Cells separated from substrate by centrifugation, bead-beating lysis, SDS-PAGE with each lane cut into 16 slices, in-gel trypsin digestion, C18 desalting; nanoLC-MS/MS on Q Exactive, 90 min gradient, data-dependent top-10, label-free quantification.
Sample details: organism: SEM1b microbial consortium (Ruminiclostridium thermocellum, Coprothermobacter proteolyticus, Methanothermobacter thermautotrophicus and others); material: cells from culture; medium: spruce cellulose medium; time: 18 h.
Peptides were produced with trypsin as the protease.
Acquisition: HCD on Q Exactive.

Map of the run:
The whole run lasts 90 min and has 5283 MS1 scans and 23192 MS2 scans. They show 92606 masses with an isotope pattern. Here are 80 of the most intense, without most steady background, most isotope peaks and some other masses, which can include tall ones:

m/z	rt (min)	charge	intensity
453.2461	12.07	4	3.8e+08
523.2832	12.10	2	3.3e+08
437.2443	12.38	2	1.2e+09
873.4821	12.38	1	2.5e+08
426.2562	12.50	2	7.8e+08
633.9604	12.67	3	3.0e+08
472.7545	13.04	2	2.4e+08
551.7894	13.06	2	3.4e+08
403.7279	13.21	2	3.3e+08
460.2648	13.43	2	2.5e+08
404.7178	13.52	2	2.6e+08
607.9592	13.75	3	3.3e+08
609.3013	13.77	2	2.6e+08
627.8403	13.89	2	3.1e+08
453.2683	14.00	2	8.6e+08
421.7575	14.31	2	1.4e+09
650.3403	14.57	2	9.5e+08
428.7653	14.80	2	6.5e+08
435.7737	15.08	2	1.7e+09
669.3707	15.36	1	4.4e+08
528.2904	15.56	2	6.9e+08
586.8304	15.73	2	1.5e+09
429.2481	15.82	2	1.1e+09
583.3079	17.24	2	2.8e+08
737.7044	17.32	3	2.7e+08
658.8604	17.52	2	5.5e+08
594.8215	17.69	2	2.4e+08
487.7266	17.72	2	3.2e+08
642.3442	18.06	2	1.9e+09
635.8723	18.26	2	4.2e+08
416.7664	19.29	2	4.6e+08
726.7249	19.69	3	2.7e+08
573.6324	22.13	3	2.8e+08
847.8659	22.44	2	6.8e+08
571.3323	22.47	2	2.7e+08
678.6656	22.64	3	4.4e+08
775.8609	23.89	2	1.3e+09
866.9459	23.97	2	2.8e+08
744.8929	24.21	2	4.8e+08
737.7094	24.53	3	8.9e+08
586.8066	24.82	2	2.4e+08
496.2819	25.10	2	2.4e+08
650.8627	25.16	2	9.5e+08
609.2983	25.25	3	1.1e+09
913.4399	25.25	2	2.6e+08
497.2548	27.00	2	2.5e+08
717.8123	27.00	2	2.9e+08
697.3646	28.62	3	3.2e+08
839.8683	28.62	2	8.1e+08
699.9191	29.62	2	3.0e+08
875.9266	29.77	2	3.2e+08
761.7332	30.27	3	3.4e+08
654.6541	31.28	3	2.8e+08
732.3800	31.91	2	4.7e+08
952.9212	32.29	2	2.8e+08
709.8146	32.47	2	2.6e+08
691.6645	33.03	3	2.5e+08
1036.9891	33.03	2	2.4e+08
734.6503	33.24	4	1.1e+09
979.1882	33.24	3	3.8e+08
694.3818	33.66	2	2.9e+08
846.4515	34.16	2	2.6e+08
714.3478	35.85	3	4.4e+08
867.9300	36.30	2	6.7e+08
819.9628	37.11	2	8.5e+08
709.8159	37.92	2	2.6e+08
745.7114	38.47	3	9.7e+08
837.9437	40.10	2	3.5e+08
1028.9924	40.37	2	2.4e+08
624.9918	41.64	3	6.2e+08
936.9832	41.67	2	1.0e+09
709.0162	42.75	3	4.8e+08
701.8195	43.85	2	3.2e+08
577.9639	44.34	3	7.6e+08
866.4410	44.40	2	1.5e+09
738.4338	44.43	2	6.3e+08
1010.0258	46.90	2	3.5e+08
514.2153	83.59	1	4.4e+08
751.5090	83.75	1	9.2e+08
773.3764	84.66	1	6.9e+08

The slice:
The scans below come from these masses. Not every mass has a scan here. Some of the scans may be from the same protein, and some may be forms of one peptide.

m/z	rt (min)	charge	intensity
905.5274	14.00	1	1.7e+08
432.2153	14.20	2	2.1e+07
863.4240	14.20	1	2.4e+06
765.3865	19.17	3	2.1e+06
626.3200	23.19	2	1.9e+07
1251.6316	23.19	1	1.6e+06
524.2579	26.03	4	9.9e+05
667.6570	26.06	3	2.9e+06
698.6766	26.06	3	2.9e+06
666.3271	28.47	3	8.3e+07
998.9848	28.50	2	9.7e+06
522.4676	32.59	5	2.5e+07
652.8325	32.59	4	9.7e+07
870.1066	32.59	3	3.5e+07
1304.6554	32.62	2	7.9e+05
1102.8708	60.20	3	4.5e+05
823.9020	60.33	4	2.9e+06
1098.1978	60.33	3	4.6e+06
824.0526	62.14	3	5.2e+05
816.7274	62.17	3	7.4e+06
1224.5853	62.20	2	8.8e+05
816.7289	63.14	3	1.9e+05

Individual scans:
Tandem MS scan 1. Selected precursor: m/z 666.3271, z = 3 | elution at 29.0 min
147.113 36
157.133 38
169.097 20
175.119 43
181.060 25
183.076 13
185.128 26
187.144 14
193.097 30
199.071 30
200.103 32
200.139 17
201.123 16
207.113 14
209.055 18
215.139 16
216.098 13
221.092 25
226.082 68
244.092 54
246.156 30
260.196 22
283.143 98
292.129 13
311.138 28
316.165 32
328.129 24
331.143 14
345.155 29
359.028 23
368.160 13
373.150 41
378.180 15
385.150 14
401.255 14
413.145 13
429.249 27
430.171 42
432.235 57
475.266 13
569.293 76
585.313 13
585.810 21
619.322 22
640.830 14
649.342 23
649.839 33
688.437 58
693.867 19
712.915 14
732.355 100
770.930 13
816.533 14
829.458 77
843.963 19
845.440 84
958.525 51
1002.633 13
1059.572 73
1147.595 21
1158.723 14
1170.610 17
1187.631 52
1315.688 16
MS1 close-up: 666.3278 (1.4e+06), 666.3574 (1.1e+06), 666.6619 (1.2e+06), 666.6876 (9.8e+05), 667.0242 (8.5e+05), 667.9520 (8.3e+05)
Best candidate: ENFGYAQQTLLYHWAR
Probability: 0.99
From: F420-non-reducing hydrogenase subunit A (mvhA, Q50783, Methanothermobacter thermautotrophicus)
Interpreted peaks:
| m/z | ion |
|---|---|
| 175.119 | y1 |
| 187.144 | internal TL-CO |
| 193.097 | internal GY-CO |
| 200.103 | internal AQ |
| 215.139 | internal TL |
| 216.098 | a2 |
| 221.092 | internal GY |
| 226.082 | b2-H2O |
| 244.092 | b2 |
| 246.156 | y2 |
| 292.129 | internal GYA |
| 368.160 | internal FGY |
| 373.150 | b3-H2O |
| 430.171 | b4-H2O |
| 432.235 | y3 |
| 569.293 | y4 |
| 585.313 | y9-H2O(2+) |
| 585.810 | y9-NH3(2+) |
| 649.342 | y10-H2O(2+) |
| 649.839 | y10-NH3(2+) |
| 693.867 | y11(2+) |
| 732.355 | y5 |
| 845.440 | y6 |
| 958.525 | y7 |
| 1059.572 | y8 |
| 1170.610 | y9-NH3 |
| 1187.631 | y9 |
| 1315.688 | y10 |
Likely also present: YFFDHEGVSVKPAFLLK (3+), giving y1 147.113, y2 260.196, b2 311.138, y6 688.437, y7 816.533, y9 1002.633, y11 1158.723

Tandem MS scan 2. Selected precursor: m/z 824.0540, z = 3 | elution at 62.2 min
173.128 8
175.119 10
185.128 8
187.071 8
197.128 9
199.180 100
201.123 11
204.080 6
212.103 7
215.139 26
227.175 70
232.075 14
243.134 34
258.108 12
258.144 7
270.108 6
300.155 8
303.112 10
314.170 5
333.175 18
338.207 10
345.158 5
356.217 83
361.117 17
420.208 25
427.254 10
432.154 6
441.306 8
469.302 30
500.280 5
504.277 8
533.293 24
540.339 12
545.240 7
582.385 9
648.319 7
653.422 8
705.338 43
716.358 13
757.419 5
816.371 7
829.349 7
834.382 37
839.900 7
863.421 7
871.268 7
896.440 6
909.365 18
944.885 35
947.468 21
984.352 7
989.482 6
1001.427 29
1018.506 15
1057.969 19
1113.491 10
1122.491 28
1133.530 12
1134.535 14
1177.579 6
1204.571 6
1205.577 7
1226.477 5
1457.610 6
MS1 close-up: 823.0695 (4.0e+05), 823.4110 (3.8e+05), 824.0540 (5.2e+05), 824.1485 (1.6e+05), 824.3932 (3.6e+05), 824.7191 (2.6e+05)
Best candidate: none found

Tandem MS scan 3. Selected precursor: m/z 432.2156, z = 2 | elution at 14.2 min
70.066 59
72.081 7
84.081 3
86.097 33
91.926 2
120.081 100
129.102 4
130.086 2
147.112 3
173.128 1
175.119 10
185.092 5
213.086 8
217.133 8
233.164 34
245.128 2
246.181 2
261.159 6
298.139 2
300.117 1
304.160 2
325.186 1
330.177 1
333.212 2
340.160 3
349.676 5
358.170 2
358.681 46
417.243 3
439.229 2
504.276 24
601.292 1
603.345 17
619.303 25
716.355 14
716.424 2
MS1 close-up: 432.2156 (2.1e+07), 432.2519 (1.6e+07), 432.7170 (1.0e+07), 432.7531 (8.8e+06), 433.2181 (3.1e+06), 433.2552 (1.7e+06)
Best candidate: FPDSLER
Probability: 0.99
From: F420-non-reducing hydrogenase subunit A (mvhA, Q50783, Methanothermobacter thermautotrophicus)
Interpreted peaks:
| m/z | ion |
|---|---|
| 70.066 | immonium P |
| 86.097 | immonium L/I |
| 120.081 | immonium F |
| 175.119 | y1 |
| 185.092 | internal PD-CO |
| 213.086 | internal PD |
| 217.133 | a2 |
| 245.128 | b2 |
| 300.117 | internal PDS |
| 304.160 | y2 |
| 349.676 | y6-H2O(2+) |
| 358.681 | y6(2+) |
| 417.243 | y3 |
| 504.276 | y4 |
| 601.292 | y5-H2O |
| 619.303 | y5 |
| 716.355 | y6 |

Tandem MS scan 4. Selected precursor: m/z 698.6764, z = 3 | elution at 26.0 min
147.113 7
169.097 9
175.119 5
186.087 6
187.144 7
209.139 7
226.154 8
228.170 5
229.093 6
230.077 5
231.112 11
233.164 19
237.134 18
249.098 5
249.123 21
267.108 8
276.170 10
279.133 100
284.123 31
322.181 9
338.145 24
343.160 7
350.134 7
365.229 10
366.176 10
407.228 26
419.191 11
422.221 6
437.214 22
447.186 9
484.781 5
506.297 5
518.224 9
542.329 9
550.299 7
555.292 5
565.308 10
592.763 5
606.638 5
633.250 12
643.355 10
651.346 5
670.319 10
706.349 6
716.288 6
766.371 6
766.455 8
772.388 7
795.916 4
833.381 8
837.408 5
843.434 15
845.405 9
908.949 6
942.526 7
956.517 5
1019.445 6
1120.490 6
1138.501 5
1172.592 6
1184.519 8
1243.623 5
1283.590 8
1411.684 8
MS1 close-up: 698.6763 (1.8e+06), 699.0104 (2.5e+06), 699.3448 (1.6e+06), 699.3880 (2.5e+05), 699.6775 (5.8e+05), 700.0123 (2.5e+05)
Best candidate: EFKPADYADTIAEHVKPY
Probability: 0.99
From: F420-non-reducing hydrogenase subunit A (mvhA, Q50783, Methanothermobacter thermautotrophicus)
Interpreted peaks:
| m/z | ion |
|---|---|
| 249.123 | a2 |
| 279.133 | y2 |
| 284.123 | internal PAD |
| 322.181 | y5(2+) |
| 338.145 | internal AEH |
| 350.134 | internal ADY |
| 365.229 | internal HVK |
| 366.176 | internal EHV |
| 407.228 | y3 |
| 422.221 | y7(2+) |
| 437.214 | internal AEHV |
| 447.186 | internal PADY |
| 506.297 | y4 |
| 518.224 | internal PADYA |
| 555.292 | b5-H2O |
| 606.638 | y16(3+) |
| 633.250 | internal PADYAD |
| 643.355 | y5 |
| 670.319 | b6-H2O |
| 833.381 | b7-H2O |
| 843.434 | y7 |
| 845.405 | y15(2+) |
| 956.517 | y8 |
| 1019.445 | b9-H2O |
| 1120.490 | b10-H2O |
| 1138.501 | b10 |
| 1172.592 | y10 |
| 1243.623 | y11 |

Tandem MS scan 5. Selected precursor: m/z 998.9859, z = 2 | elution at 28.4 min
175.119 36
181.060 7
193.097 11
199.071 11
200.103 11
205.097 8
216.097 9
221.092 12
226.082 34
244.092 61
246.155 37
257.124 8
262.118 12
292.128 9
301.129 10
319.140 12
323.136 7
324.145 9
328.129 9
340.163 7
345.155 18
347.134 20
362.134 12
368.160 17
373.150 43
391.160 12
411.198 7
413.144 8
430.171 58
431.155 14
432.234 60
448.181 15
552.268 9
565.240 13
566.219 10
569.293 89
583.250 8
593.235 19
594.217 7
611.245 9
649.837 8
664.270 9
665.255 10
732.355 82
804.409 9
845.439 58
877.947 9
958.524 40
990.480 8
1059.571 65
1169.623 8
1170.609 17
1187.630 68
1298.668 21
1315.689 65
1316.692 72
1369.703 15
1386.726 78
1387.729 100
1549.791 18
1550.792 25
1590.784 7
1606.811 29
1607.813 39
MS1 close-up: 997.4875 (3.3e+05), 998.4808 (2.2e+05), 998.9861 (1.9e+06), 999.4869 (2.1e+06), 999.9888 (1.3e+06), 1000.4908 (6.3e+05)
Same neutral mass as scan 1, at another charge. Shared peaks include that scan's y3, y4, y5, y6, y7, y8, y9 and y10.
Best candidate: ENFGYAQQTLLYHWAR
Probability: 0.99
From: F420-non-reducing hydrogenase subunit A (mvhA, Q50783, Methanothermobacter thermautotrophicus)
Interpreted peaks:
| m/z | ion |
|---|---|
| 175.119 | y1 |
| 193.097 | internal GY-CO |
| 200.103 | internal AQ |
| 205.097 | internal FG |
| 216.097 | a2 |
| 221.092 | internal GY |
| 226.082 | b2-H2O |
| 244.092 | b2 |
| 246.155 | y2 |
| 257.124 | internal QQ |
| 262.118 | internal NF |
| 292.128 | internal GYA |
| 301.129 | internal YH |
| 319.140 | internal NFG |
| 324.145 | internal HW |
| 368.160 | internal FGY |
| 373.150 | b3-H2O |
| 391.160 | b3 |
| 430.171 | b4-H2O |
| 431.155 | b4-NH3 |
| 432.234 | y3 |
| 448.181 | b4 |
| 552.268 | y4-NH3 |
| 569.293 | y4 |
| 583.250 | a5 |
| 593.235 | b5-H2O |
| 594.217 | b5-NH3 |
| 611.245 | b5 |
| 649.837 | y10-NH3(2+) |
| 664.270 | b6-H2O |
| 665.255 | b6-NH3 |
| 732.355 | y5 |
| 845.439 | y6 |
| 958.524 | y7 |
| 990.480 | p-NH3(2+) |
| 1059.571 | y8 |
| 1169.623 | y9-H2O |
| 1170.609 | y9-NH3 |
| 1187.630 | y9 |
| 1298.668 | y10-NH3 |
| 1315.689 | y10 |
| 1316.692 | y10 iso1 |
| 1369.703 | y11-NH3 |
| 1386.726 | y11 |
| 1387.729 | y11 iso1 |
| 1549.791 | y12 |
| 1550.792 | y12 iso1 |
| 1606.811 | y13 |
| 1607.813 | y13 iso1 |

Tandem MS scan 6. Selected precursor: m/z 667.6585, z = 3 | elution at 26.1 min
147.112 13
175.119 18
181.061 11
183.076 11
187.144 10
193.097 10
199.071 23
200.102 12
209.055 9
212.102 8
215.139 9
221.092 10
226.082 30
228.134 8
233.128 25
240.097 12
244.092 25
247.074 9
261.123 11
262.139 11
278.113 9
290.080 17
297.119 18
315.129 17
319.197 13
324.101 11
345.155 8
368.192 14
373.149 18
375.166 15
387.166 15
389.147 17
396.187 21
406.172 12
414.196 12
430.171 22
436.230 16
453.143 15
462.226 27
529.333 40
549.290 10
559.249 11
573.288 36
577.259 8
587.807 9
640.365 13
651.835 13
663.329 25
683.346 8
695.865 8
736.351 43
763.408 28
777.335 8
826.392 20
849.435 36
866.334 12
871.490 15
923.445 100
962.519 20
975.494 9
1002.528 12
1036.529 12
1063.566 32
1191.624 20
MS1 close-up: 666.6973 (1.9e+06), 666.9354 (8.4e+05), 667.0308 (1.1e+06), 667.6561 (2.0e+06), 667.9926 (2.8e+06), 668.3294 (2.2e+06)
Against scan 1, this peptide measures about 3.99 Da heavier. Recurring here: that scan's b2 and y1. Moved by the same mass: that scan's y3 to 436.230, y4 to 573.288, y5 to 736.351, y6 to 849.435, y7 to 962.519.
Best candidate: ENFGYAQQTLLYHW(kyn)AR
Probability: 0.90
From: F420-non-reducing hydrogenase subunit A (mvhA, Q50783, Methanothermobacter thermautotrophicus)
Interpreted peaks:
| m/z | ion |
|---|---|
| 175.119 | y1 |
| 226.082 | b2-H2O |
| 244.092 | b2 |
| 373.149 | b3-H2O |
| 430.171 | b4-H2O |
| 436.230 | y3 |
| 573.288 | y4 |
| 587.807 | y9-NH3(2+) |
| 651.835 | y10-NH3(2+) |
| 695.865 | y11(2+) |
| 736.351 | y5 |
| 849.435 | y6 |
| 962.519 | y7 |
| 1063.566 | y8 |
| 1191.624 | y9 |

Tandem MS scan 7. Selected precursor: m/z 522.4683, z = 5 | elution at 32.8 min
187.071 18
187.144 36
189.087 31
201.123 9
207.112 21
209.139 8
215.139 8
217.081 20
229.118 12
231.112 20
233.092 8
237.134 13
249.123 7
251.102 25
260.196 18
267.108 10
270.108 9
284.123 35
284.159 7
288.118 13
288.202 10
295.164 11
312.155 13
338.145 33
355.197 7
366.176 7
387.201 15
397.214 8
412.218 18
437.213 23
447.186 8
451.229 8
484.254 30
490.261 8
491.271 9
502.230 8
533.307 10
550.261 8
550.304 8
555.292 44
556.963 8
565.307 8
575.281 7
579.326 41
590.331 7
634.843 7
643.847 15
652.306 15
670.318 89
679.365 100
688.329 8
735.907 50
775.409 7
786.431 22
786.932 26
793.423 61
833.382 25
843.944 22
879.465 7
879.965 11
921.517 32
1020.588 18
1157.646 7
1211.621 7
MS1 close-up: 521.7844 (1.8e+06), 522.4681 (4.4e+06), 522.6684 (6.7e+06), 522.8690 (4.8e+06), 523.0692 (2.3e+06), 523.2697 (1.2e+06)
Relative to scan 4, the neutral mass is about 514.30 Da heavier. Shifted by that mass, divided by the ion's charge: that scan's y2 to 793.423 (y6 here), y3 to 921.517 (y7 here), y4 to 1020.588 (y8 here), y5 to 1157.646 (y9 here), y5(2+) to 579.326 (y9(2+) here).
Best candidate: EFKPADYADTIAEHVKPYSWLK
Probability: 0.99
From: F420-non-reducing hydrogenase subunit A (mvhA, Q50783, Methanothermobacter thermautotrophicus)
Interpreted peaks:
| m/z | ion |
|---|---|
| 187.071 | internal AD |
| 187.144 | internal TI-CO |
| 189.087 | internal DT-CO |
| 209.139 | internal HV-CO |
| 215.139 | internal TI |
| 217.081 | internal DT |
| 233.092 | internal YS-H2O |
| 237.134 | internal HV |
| 249.123 | a2 |
| 251.102 | internal YS |
| 260.196 | y2 |
| 267.108 | internal EH |
| 270.108 | internal ADT-H2O |
| 284.123 | internal PAD |
| 288.118 | internal ADT |
| 338.145 | internal AEH |
| 366.176 | internal EHV |
| 387.201 | b3-H2O |
| 397.214 | y6(2+) |
| 412.218 | internal KPAD |
| 437.213 | internal AEHV |
| 447.186 | internal PADY |
| 451.229 | internal IAEH |
| 484.254 | b4-H2O |
| 533.307 | y4 |
| 550.261 | internal YSWL |
| 555.292 | b5-H2O |
| 579.326 | y9(2+) |
| 634.843 | y10-H2O(2+) |
| 643.847 | y10(2+) |
| 670.318 | b6-H2O |
| 679.365 | y11(2+) |
| 688.329 | b6 |
| 735.907 | y12(2+) |
| 775.409 | y6-H2O |
| 786.431 | y13(2+) |
| 786.932 | y13(2+) iso1 |
| 793.423 | y6 |
| 833.382 | b7-H2O |
| 843.944 | y14(2+) |
| 879.465 | y15(2+) |
| 879.965 | y15(2+) iso1 |
| 921.517 | y7 |
| 1020.588 | y8 |
| 1157.646 | y9 |

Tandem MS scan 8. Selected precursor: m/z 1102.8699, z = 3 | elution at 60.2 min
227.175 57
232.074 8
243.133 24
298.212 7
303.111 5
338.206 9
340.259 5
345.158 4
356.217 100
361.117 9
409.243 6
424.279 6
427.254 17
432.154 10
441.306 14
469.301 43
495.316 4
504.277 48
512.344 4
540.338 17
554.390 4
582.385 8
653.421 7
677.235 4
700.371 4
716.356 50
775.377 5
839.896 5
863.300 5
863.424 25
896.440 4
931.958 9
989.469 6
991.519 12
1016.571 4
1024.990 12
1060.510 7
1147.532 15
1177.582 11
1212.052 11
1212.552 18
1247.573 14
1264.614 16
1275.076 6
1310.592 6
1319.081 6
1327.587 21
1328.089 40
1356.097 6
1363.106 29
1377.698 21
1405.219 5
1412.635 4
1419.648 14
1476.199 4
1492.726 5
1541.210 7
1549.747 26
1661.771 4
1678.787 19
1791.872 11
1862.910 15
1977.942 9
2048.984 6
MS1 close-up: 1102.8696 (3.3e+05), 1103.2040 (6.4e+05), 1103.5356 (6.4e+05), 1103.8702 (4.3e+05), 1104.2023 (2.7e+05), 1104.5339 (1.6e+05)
Best candidate: LIELLAC(cam)AEC(pam)AADALEGDLSGEKFPDSLER
Probability: 0.45
Other contenders: LIEILAC(cam)AEC(pam)AADALEGDLSGEKFPDSLER (confidence 0.45)
I/L variants: identical fragment masses.
From: F420-non-reducing hydrogenase subunit A (mvhA, Q50783, Methanothermobacter thermautotrophicus)
Interpreted peaks, taking the likeliest candidate:
| m/z | ion |
|---|---|
| 227.175 | b2 |
| 232.074 | internal AC(cam) |
| 243.133 | internal IE |
| 298.212 | internal LLA |
| 303.111 | internal AC(cam)A |
| 338.206 | b3-H2O |
| 345.158 | internal LAC(cam) |
| 356.217 | b3 |
| 361.117 | internal C(cam)AE |
| 427.254 | internal ELLA |
| 432.154 | internal AC(cam)AE |
| 441.306 | a4 |
| 469.301 | b4 |
| 504.277 | y4 |
| 554.390 | a5 |
| 582.385 | b5 |
| 653.421 | b6 |
| 716.356 | y6 |
| 775.377 | y14(2+) |
| 839.896 | y15(2+) |
| 863.424 | y7 |
| 896.440 | y16(2+) |
| 931.958 | y17(2+) |
| 989.469 | y18(2+) |
| 991.519 | y8 |
| 1024.990 | y19(2+) |
| 1060.510 | y20(2+) |
| 1147.532 | y21(2+) |
| 1177.582 | y10 |
| 1212.052 | y22(2+) |
| 1212.552 | y22(2+) iso1 |
| 1247.573 | y23(2+) |
| 1264.614 | y11 |
| 1319.081 | y24-NH3(2+) |
| 1327.587 | y24(2+) |
| 1328.089 | y24(2+) iso1 |
| 1363.106 | y25(2+) |
| 1377.698 | y12 |
| 1419.648 | y26(2+) |
| 1476.199 | y27(2+) |
| 1492.726 | y13 |
| 1549.747 | y14 |
| 1661.771 | y15-NH3 |
| 1678.787 | y15 |
| 1791.872 | y16 |
| 1862.910 | y17 |
| 1977.942 | y18 |
| 2048.984 | y19 |

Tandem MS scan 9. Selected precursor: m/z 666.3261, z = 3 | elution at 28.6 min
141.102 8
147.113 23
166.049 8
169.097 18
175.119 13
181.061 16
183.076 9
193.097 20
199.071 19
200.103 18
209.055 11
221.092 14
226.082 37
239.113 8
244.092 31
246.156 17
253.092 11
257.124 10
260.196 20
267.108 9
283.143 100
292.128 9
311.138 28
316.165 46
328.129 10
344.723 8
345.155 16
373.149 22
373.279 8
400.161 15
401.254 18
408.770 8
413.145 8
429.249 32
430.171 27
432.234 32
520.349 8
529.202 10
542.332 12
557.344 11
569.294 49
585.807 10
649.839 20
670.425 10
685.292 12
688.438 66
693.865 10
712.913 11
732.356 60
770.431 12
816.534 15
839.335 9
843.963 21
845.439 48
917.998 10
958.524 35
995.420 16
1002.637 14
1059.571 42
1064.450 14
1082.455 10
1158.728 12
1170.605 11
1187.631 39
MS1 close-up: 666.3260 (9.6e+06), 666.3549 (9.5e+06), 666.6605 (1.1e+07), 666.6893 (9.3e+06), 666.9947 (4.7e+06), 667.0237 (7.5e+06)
Same neutral mass as scan 5, in a different charge state and at about the same time. Shared peaks include scan 5's y2, y3, y4, y5, y6, y7, y8 and y9.
Best candidate: ENFGYAQQTLLYHWAR
Probability: 0.99
From: F420-non-reducing hydrogenase subunit A (mvhA, Q50783, Methanothermobacter thermautotrophicus)
Interpreted peaks:
| m/z | ion |
|---|---|
| 175.119 | y1 |
| 226.082 | b2-H2O |
| 244.092 | b2 |
| 246.156 | y2 |
| 292.128 | internal GYA |
| 373.149 | b3-H2O |
| 430.171 | b4-H2O |
| 432.234 | y3 |
| 569.294 | y4 |
| 585.807 | y9-NH3(2+) |
| 649.839 | y10-NH3(2+) |
| 693.865 | y11(2+) |
| 732.356 | y5 |
| 845.439 | y6 |
| 958.524 | y7 |
| 1059.571 | y8 |
| 1170.605 | y9-NH3 |
| 1187.631 | y9 |
Likely also present: YFFDHEGVSVKPAFLLK (3+), giving y1 147.113, y2 260.196, b2 311.138, y3 373.279, y4 520.349, y6 688.438, y7 816.534, b6 839.335, b8 995.420, y9 1002.637, b9 1082.455, y11 1158.728

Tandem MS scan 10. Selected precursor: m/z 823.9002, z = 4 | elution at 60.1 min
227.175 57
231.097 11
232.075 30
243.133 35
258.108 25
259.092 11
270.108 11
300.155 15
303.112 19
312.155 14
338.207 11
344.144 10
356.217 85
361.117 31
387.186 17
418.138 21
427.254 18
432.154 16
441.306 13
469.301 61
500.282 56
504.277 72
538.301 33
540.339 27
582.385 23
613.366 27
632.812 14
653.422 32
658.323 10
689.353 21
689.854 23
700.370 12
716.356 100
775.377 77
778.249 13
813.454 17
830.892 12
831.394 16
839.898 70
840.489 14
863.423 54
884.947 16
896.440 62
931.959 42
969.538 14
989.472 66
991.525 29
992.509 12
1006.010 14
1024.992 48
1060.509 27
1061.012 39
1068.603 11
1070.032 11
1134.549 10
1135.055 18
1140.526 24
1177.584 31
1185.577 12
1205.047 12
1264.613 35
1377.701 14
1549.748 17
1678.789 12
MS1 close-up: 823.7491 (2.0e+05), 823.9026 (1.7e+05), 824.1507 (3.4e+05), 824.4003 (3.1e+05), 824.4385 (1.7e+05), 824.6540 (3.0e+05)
Best candidate: LIELLAC(cam)AEC(cam)AADALEGDLSGEKFPDSLER
Probability: 0.50
Other contenders: LIEILAC(cam)AEC(cam)AADALEGDLSGEKFPDSLER (confidence 0.50)
I/L variants: identical fragment masses.
From: F420-non-reducing hydrogenase subunit A (mvhA, Q50783, Methanothermobacter thermautotrophicus)
Interpreted peaks, taking the likeliest candidate:
| m/z | ion |
|---|---|
| 227.175 | b2 |
| 232.075 | internal AC(cam) |
| 243.133 | internal IE |
| 258.108 | internal AAD |
| 300.155 | internal DAL |
| 303.112 | internal AC(cam)A |
| 338.207 | b3-H2O |
| 356.217 | b3 |
| 361.117 | internal C(cam)AE |
| 418.138 | internal C(cam)AAD |
| 427.254 | internal ELLA |
| 432.154 | internal AC(cam)AE |
| 441.306 | a4 |
| 469.301 | b4 |
| 504.277 | y4 |
| 582.385 | b5 |
| 632.812 | y11(2+) |
| 653.422 | b6 |
| 689.353 | y12(2+) |
| 689.854 | y12(2+) iso1 |
| 716.356 | y6 |
| 775.377 | y14(2+) |
| 813.454 | b7 |
| 830.892 | y15-H2O(2+) |
| 831.394 | y15-H2O(2+) iso1 |
| 839.898 | y15(2+) |
| 863.423 | y7 |
| 896.440 | y16(2+) |
| 931.959 | y17(2+) |
| 989.472 | y18(2+) |
| 991.525 | y8 |
| 1024.992 | y19(2+) |
| 1060.509 | y20(2+) |
| 1061.012 | y20(2+) iso1 |
| 1140.526 | y21(2+) |
| 1177.584 | y10 |
| 1205.047 | y22(2+) |
| 1264.613 | y11 |
| 1377.701 | y12 |
| 1549.748 | y14 |
| 1678.789 | y15 |
Likely also present: AISDIAEVEDVLM(ox)VENIIPVER (3+), giving b4 387.186, y4 500.282, y5 613.366, y7 840.489, y8 969.538, y9 1068.603

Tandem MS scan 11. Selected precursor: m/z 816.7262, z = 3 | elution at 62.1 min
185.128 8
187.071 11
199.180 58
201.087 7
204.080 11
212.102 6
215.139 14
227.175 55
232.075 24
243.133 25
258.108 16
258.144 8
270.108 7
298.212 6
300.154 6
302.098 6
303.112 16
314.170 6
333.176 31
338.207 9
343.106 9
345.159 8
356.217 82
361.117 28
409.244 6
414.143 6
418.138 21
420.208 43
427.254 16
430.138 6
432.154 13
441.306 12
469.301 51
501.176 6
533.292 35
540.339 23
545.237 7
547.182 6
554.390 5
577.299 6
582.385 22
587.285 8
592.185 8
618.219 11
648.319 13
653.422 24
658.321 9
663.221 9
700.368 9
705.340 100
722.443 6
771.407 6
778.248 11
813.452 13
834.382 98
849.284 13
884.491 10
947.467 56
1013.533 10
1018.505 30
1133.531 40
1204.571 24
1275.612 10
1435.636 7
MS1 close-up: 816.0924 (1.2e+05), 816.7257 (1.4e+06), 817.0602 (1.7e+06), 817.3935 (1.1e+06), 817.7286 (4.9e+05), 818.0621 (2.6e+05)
Best candidate: LIELLAC(cam)AEC(cam)AADALEGDLSGEK
Probability: 0.50
Other contenders: LIEILAC(cam)AEC(cam)AADALEGDLSGEK (confidence 0.50)
I/L variants: identical fragment masses.
From: F420-non-reducing hydrogenase subunit A (mvhA, Q50783, Methanothermobacter thermautotrophicus)
Interpreted peaks, taking the likeliest candidate:
| m/z | ion |
|---|---|
| 185.128 | internal LA |
| 187.071 | internal AD |
| 199.180 | a2 |
| 201.087 | internal AE |
| 204.080 | internal AC(cam)-CO |
| 215.139 | internal IE-CO |
| 227.175 | b2 |
| 232.075 | internal AC(cam) |
| 243.133 | internal IE |
| 258.108 | internal AAD |
| 258.144 | y2-H2O |
| 298.212 | internal LLA |
| 300.154 | internal DAL |
| 302.098 | internal EGD |
| 303.112 | internal AC(cam)A |
| 314.170 | internal ALE |
| 333.176 | y3 |
| 338.207 | b3-H2O |
| 343.106 | internal C(cam)AE-H2O |
| 345.159 | internal LAC(cam) |
| 356.217 | b3 |
| 361.117 | internal C(cam)AE |
| 418.138 | internal C(cam)AAD |
| 420.208 | y4 |
| 427.254 | internal ELLA |
| 432.154 | internal AC(cam)AE |
| 441.306 | a4 |
| 469.301 | b4 |
| 533.292 | y5 |
| 554.390 | a5 |
| 582.385 | b5 |
| 648.319 | y6 |
| 653.422 | b6 |
| 705.340 | y7 |
| 813.452 | b7 |
| 834.382 | y8 |
| 884.491 | b8 |
| 947.467 | y9 |
| 1013.533 | b9 |
| 1018.505 | y10 |
| 1133.531 | y11 |
| 1204.571 | y12 |
| 1275.612 | y13 |
| 1435.636 | y14 |

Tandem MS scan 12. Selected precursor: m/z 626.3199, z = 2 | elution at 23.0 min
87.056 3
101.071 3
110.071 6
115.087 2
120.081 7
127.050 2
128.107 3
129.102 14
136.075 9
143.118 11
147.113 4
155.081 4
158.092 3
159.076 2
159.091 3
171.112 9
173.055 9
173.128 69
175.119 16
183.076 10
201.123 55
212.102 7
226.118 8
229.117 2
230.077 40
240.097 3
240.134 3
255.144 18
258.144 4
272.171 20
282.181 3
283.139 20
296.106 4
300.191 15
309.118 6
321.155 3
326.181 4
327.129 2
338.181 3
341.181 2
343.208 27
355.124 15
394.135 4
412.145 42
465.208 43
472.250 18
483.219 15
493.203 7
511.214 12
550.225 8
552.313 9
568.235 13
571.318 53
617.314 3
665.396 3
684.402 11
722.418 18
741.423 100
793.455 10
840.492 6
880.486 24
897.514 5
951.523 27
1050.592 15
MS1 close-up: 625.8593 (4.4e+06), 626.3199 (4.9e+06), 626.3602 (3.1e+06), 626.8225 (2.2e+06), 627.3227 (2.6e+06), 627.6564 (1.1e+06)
Best candidate: (pyro)-QAGDGVGIVEAPR
Probability: 0.99
From: F420-non-reducing hydrogenase subunit A (mvhA, Q50783, Methanothermobacter thermautotrophicus)
Interpreted peaks:
| m/z | ion |
|---|---|
| 101.071 | immonium Q |
| 143.118 | internal GI-CO |
| 155.081 | a2 |
| 158.092 | y1-NH3 |
| 171.112 | internal GI |
| 173.055 | internal GD |
| 175.119 | y1 |
| 183.076 | b2 |
| 212.102 | a3 |
| 229.117 | internal VE |
| 230.077 | internal GDG |
| 240.097 | b3 |
| 255.144 | y2-NH3 |
| 272.171 | y2 |
| 326.181 | y3-NH3 |
| 327.129 | a4 |
| 343.208 | y3 |
| 355.124 | b4 |
| 394.135 | b5-H2O |
| 412.145 | b5 |
| 472.250 | y4 |
| 483.219 | a6 |
| 493.203 | b6-H2O |
| 511.214 | b6 |
| 550.225 | b7-H2O |
| 568.235 | b7 |
| 571.318 | y5 |
| 617.314 | p-H2O(2+) |
| 684.402 | y6 |
| 741.423 | y7 |
| 840.492 | y8 |
| 880.486 | y9-NH3 |
| 897.514 | y9 |
Likely also present: SIVASAGITLYR (2+), giving b2 201.123, b3 300.191, y2 338.181, y4 552.313, y5 665.396, y6 722.418, y7 793.455, y9 951.523, y10 1050.592

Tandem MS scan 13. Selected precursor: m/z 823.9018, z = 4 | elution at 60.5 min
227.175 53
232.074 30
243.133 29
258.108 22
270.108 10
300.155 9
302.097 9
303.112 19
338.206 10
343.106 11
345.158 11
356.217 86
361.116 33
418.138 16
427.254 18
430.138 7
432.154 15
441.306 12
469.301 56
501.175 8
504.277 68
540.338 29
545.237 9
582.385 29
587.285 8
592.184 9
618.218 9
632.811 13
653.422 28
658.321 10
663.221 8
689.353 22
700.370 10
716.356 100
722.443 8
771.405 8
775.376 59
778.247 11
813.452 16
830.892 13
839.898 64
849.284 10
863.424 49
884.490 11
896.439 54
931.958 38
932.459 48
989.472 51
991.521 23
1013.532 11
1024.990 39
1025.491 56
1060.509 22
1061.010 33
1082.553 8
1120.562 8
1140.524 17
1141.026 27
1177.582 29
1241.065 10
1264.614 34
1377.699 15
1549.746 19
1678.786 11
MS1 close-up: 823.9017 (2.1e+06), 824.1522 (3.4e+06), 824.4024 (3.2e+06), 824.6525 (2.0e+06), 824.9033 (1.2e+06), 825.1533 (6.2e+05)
Best candidate: LIELLAC(cam)AEC(cam)AADALEGDLSGEKFPDSLER
Probability: 0.50
Other contenders: LIEILAC(cam)AEC(cam)AADALEGDLSGEKFPDSLER (confidence 0.50)
I/L variants: identical fragment masses.
From: F420-non-reducing hydrogenase subunit A (mvhA, Q50783, Methanothermobacter thermautotrophicus)
Interpreted peaks, taking the likeliest candidate:
| m/z | ion |
|---|---|
| 227.175 | b2 |
| 232.074 | internal AC(cam) |
| 243.133 | internal IE |
| 258.108 | internal AAD |
| 300.155 | internal DAL |
| 302.097 | internal EGD |
| 303.112 | internal AC(cam)A |
| 338.206 | b3-H2O |
| 343.106 | internal C(cam)AE-H2O |
| 345.158 | internal LAC(cam) |
| 356.217 | b3 |
| 361.116 | internal C(cam)AE |
| 418.138 | internal C(cam)AAD |
| 427.254 | internal ELLA |
| 432.154 | internal AC(cam)AE |
| 441.306 | a4 |
| 469.301 | b4 |
| 504.277 | y4 |
| 582.385 | b5 |
| 632.811 | y11(2+) |
| 653.422 | b6 |
| 689.353 | y12(2+) |
| 716.356 | y6 |
| 775.376 | y14(2+) |
| 813.452 | b7 |
| 830.892 | y15-H2O(2+) |
| 839.898 | y15(2+) |
| 863.424 | y7 |
| 884.490 | b8 |
| 896.439 | y16(2+) |
| 931.958 | y17(2+) |
| 932.459 | y17(2+) iso1 |
| 989.472 | y18(2+) |
| 991.521 | y8 |
| 1013.532 | b9 |
| 1024.990 | y19(2+) |
| 1025.491 | y19(2+) iso1 |
| 1060.509 | y20(2+) |
| 1061.010 | y20(2+) iso1 |
| 1120.562 | y9 |
| 1140.524 | y21(2+) |
| 1141.026 | y21(2+) iso1 |
| 1177.582 | y10 |
| 1264.614 | y11 |
| 1377.699 | y12 |
| 1549.746 | y14 |
| 1678.786 | y15 |

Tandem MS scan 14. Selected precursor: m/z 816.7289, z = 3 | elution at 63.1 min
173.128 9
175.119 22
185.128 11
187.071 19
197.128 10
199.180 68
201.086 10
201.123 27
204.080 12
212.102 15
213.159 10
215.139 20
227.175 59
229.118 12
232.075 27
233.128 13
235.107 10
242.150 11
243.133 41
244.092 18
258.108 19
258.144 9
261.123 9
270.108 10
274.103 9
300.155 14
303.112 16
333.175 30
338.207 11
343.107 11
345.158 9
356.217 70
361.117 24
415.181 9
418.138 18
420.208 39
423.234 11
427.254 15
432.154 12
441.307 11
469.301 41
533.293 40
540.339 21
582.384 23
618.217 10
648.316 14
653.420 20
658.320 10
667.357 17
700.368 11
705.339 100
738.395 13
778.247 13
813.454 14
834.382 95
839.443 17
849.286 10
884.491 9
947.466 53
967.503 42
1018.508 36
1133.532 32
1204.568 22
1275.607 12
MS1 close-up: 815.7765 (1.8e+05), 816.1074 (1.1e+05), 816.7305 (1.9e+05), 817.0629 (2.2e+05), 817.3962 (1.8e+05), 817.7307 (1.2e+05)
Best candidate: LIELLAC(cam)AEC(cam)AADALEGDLSGEK
Probability: 0.50
Other contenders: LIEILAC(cam)AEC(cam)AADALEGDLSGEK (confidence 0.50)
I/L variants: identical fragment masses.
From: F420-non-reducing hydrogenase subunit A (mvhA, Q50783, Methanothermobacter thermautotrophicus)
Interpreted peaks, taking the likeliest candidate:
| m/z | ion |
|---|---|
| 173.128 | internal LS-CO |
| 185.128 | internal LA |
| 187.071 | internal AD |
| 199.180 | a2 |
| 201.086 | internal AE |
| 201.123 | internal LS |
| 204.080 | internal AC(cam)-CO |
| 215.139 | internal IE-CO |
| 227.175 | b2 |
| 229.118 | internal DL |
| 232.075 | internal AC(cam) |
| 243.133 | internal IE |
| 258.108 | internal AAD |
| 258.144 | y2-H2O |
| 274.103 | internal SGE |
| 300.155 | internal DAL |
| 303.112 | internal AC(cam)A |
| 333.175 | y3 |
| 338.207 | b3-H2O |
| 343.107 | internal C(cam)AE-H2O |
| 345.158 | internal LAC(cam) |
| 356.217 | b3 |
| 361.117 | internal C(cam)AE |
| 415.181 | internal LEGD |
| 418.138 | internal C(cam)AAD |
| 420.208 | y4 |
| 427.254 | internal ELLA |
| 432.154 | internal AC(cam)AE |
| 441.307 | a4 |
| 469.301 | b4 |
| 533.293 | y5 |
| 582.384 | b5 |
| 648.316 | y6 |
| 653.420 | b6 |
| 705.339 | y7 |
| 813.454 | b7 |
| 834.382 | y8 |
| 884.491 | b8 |
| 947.466 | y9 |
| 1018.508 | y10 |
| 1133.532 | y11 |
| 1204.568 | y12 |
| 1275.607 | y13 |

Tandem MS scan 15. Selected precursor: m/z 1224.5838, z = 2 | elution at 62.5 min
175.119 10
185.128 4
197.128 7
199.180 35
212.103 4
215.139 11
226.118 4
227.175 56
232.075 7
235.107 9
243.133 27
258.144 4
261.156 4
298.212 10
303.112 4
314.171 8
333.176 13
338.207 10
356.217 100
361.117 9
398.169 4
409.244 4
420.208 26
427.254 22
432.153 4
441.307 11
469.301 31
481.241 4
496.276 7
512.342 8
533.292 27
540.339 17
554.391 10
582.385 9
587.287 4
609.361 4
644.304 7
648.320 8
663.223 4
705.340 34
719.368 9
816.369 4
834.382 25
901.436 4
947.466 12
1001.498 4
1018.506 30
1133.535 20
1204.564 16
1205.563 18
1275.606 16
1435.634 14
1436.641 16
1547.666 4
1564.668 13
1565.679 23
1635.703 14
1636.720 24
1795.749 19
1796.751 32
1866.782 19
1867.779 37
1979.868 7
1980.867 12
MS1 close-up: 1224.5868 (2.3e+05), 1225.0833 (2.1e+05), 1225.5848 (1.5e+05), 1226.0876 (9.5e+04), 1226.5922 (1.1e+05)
Best candidate: LIELLAC(cam)AEC(cam)AADALEGDLSGEK
Probability: 0.50
Other contenders: LIEILAC(cam)AEC(cam)AADALEGDLSGEK (confidence 0.50)
I/L variants: identical fragment masses.
From: F420-non-reducing hydrogenase subunit A (mvhA, Q50783, Methanothermobacter thermautotrophicus)
Interpreted peaks, taking the likeliest candidate:
| m/z | ion |
|---|---|
| 185.128 | internal LA |
| 199.180 | a2 |
| 215.139 | internal IE-CO |
| 227.175 | b2 |
| 232.075 | internal AC(cam) |
| 243.133 | internal IE |
| 258.144 | y2-H2O |
| 298.212 | internal LLA |
| 303.112 | internal AC(cam)A |
| 314.171 | internal ALE |
| 333.176 | y3 |
| 338.207 | b3-H2O |
| 356.217 | b3 |
| 361.117 | internal C(cam)AE |
| 420.208 | y4 |
| 427.254 | internal ELLA |
| 432.153 | internal AC(cam)AE |
| 441.307 | a4 |
| 469.301 | b4 |
| 533.292 | y5 |
| 554.391 | a5 |
| 582.385 | b5 |
| 648.320 | y6 |
| 705.340 | y7 |
| 816.369 | y8-H2O |
| 834.382 | y8 |
| 947.466 | y9 |
| 1018.506 | y10 |
| 1133.535 | y11 |
| 1204.564 | y12 |
| 1205.563 | y12 iso1 |
| 1275.606 | y13 |
| 1435.634 | y14 |
| 1436.641 | y14 iso1 |
| 1564.668 | y15 |
| 1565.679 | y15 iso1 |
| 1635.703 | y16 |
| 1636.720 | y16 iso1 |
| 1795.749 | y17 |
| 1796.751 | y17 iso1 |
| 1866.782 | y18 |
| 1867.779 | y18 iso1 |
| 1979.868 | y19 |
| 1980.867 | y19 iso1 |

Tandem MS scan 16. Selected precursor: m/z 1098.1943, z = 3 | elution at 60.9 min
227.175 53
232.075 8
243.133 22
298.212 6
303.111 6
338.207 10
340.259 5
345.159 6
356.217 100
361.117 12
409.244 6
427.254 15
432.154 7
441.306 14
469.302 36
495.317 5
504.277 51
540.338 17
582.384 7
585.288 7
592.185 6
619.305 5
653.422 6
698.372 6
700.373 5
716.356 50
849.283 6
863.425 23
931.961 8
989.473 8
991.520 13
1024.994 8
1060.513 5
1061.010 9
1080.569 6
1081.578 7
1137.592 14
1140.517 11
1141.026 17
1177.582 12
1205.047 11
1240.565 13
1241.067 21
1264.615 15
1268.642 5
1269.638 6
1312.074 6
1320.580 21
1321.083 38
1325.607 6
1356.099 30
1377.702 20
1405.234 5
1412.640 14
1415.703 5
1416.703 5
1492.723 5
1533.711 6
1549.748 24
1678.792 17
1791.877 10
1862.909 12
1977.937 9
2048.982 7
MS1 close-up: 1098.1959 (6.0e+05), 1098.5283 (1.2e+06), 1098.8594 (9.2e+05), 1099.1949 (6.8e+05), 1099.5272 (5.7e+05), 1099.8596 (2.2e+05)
Best candidate: LIELLAC(cam)AEC(cam)AADALEGDLSGEKFPDSLER
Probability: 0.50
Other contenders: LIEILAC(cam)AEC(cam)AADALEGDLSGEKFPDSLER (confidence 0.50)
I/L variants: identical fragment masses.
From: F420-non-reducing hydrogenase subunit A (mvhA, Q50783, Methanothermobacter thermautotrophicus)
Interpreted peaks, taking the likeliest candidate:
| m/z | ion |
|---|---|
| 227.175 | b2 |
| 232.075 | internal AC(cam) |
| 243.133 | internal IE |
| 298.212 | internal LLA |
| 303.111 | internal AC(cam)A |
| 338.207 | b3-H2O |
| 345.159 | internal LAC(cam) |
| 356.217 | b3 |
| 361.117 | internal C(cam)AE |
| 427.254 | internal ELLA |
| 432.154 | internal AC(cam)AE |
| 441.306 | a4 |
| 469.302 | b4 |
| 504.277 | y4 |
| 582.384 | b5 |
| 619.305 | y5 |
| 653.422 | b6 |
| 716.356 | y6 |
| 863.425 | y7 |
| 931.961 | y17(2+) |
| 989.473 | y18(2+) |
| 991.520 | y8 |
| 1024.994 | y19(2+) |
| 1060.513 | y20(2+) |
| 1061.010 | y20(2+) iso1 |
| 1140.517 | y21(2+) |
| 1141.026 | y21(2+) iso1 |
| 1177.582 | y10 |
| 1205.047 | y22(2+) |
| 1240.565 | y23(2+) |
| 1241.067 | y23(2+) iso1 |
| 1264.615 | y11 |
| 1312.074 | y24-NH3(2+) |
| 1320.580 | y24(2+) |
| 1321.083 | y24(2+) iso1 |
| 1356.099 | y25(2+) |
| 1377.702 | y12 |
| 1412.640 | y26(2+) |
| 1492.723 | y13 |
| 1533.711 | y28(2+) |
| 1549.748 | y14 |
| 1678.792 | y15 |
| 1791.877 | y16 |
| 1862.909 | y17 |
| 1977.937 | y18 |
| 2048.982 | y19 |

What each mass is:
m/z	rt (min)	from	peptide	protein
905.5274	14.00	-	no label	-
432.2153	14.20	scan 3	FPDSLER	mvhA
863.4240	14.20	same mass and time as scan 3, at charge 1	FPDSLER	mvhA
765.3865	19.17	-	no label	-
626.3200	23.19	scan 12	(pyro)-QAGDGVGIVEAPR	mvhA
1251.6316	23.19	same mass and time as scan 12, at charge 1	(pyro)-QAGDGVGIVEAPR	mvhA
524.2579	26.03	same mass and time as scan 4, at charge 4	EFKPADYADTIAEHVKPY	mvhA
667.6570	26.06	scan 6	ENFGYAQQTLLYHW(kyn)AR	mvhA
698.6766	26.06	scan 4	EFKPADYADTIAEHVKPY	mvhA
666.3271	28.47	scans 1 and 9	ENFGYAQQTLLYHWAR	mvhA
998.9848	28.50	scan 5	ENFGYAQQTLLYHWAR	mvhA
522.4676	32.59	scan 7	EFKPADYADTIAEHVKPYSWLK	mvhA
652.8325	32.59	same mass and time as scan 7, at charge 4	EFKPADYADTIAEHVKPYSWLK	mvhA
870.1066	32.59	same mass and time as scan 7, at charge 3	EFKPADYADTIAEHVKPYSWLK	mvhA
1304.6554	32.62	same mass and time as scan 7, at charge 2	EFKPADYADTIAEHVKPYSWLK	mvhA
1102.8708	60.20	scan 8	LIELLAC(cam)AEC(pam)AADALEGDLSGEKFPDSLER (I or L uncertain)	mvhA
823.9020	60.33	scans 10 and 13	LIELLAC(cam)AEC(cam)AADALEGDLSGEKFPDSLER (I or L uncertain)	mvhA
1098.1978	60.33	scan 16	LIELLAC(cam)AEC(cam)AADALEGDLSGEKFPDSLER (I or L uncertain)	mvhA
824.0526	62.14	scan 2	no label	-
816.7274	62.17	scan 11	LIELLAC(cam)AEC(cam)AADALEGDLSGEK (I or L uncertain)	mvhA
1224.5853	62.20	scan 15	LIELLAC(cam)AEC(cam)AADALEGDLSGEK (I or L uncertain)	mvhA
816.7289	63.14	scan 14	LIELLAC(cam)AEC(cam)AADALEGDLSGEK (I or L uncertain)	mvhA

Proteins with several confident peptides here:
- Scans 1, 3, 4, 5, 6, 7, 8, 9, 10, 11, 12, 13, 14, 15 and 16: 7 peptides of F420-non-reducing hydrogenase subunit A (mvhA, Q50783, Methanothermobacter thermautotrophicus). These scans cover residues 252-273 and 317-375 of its 472 residues.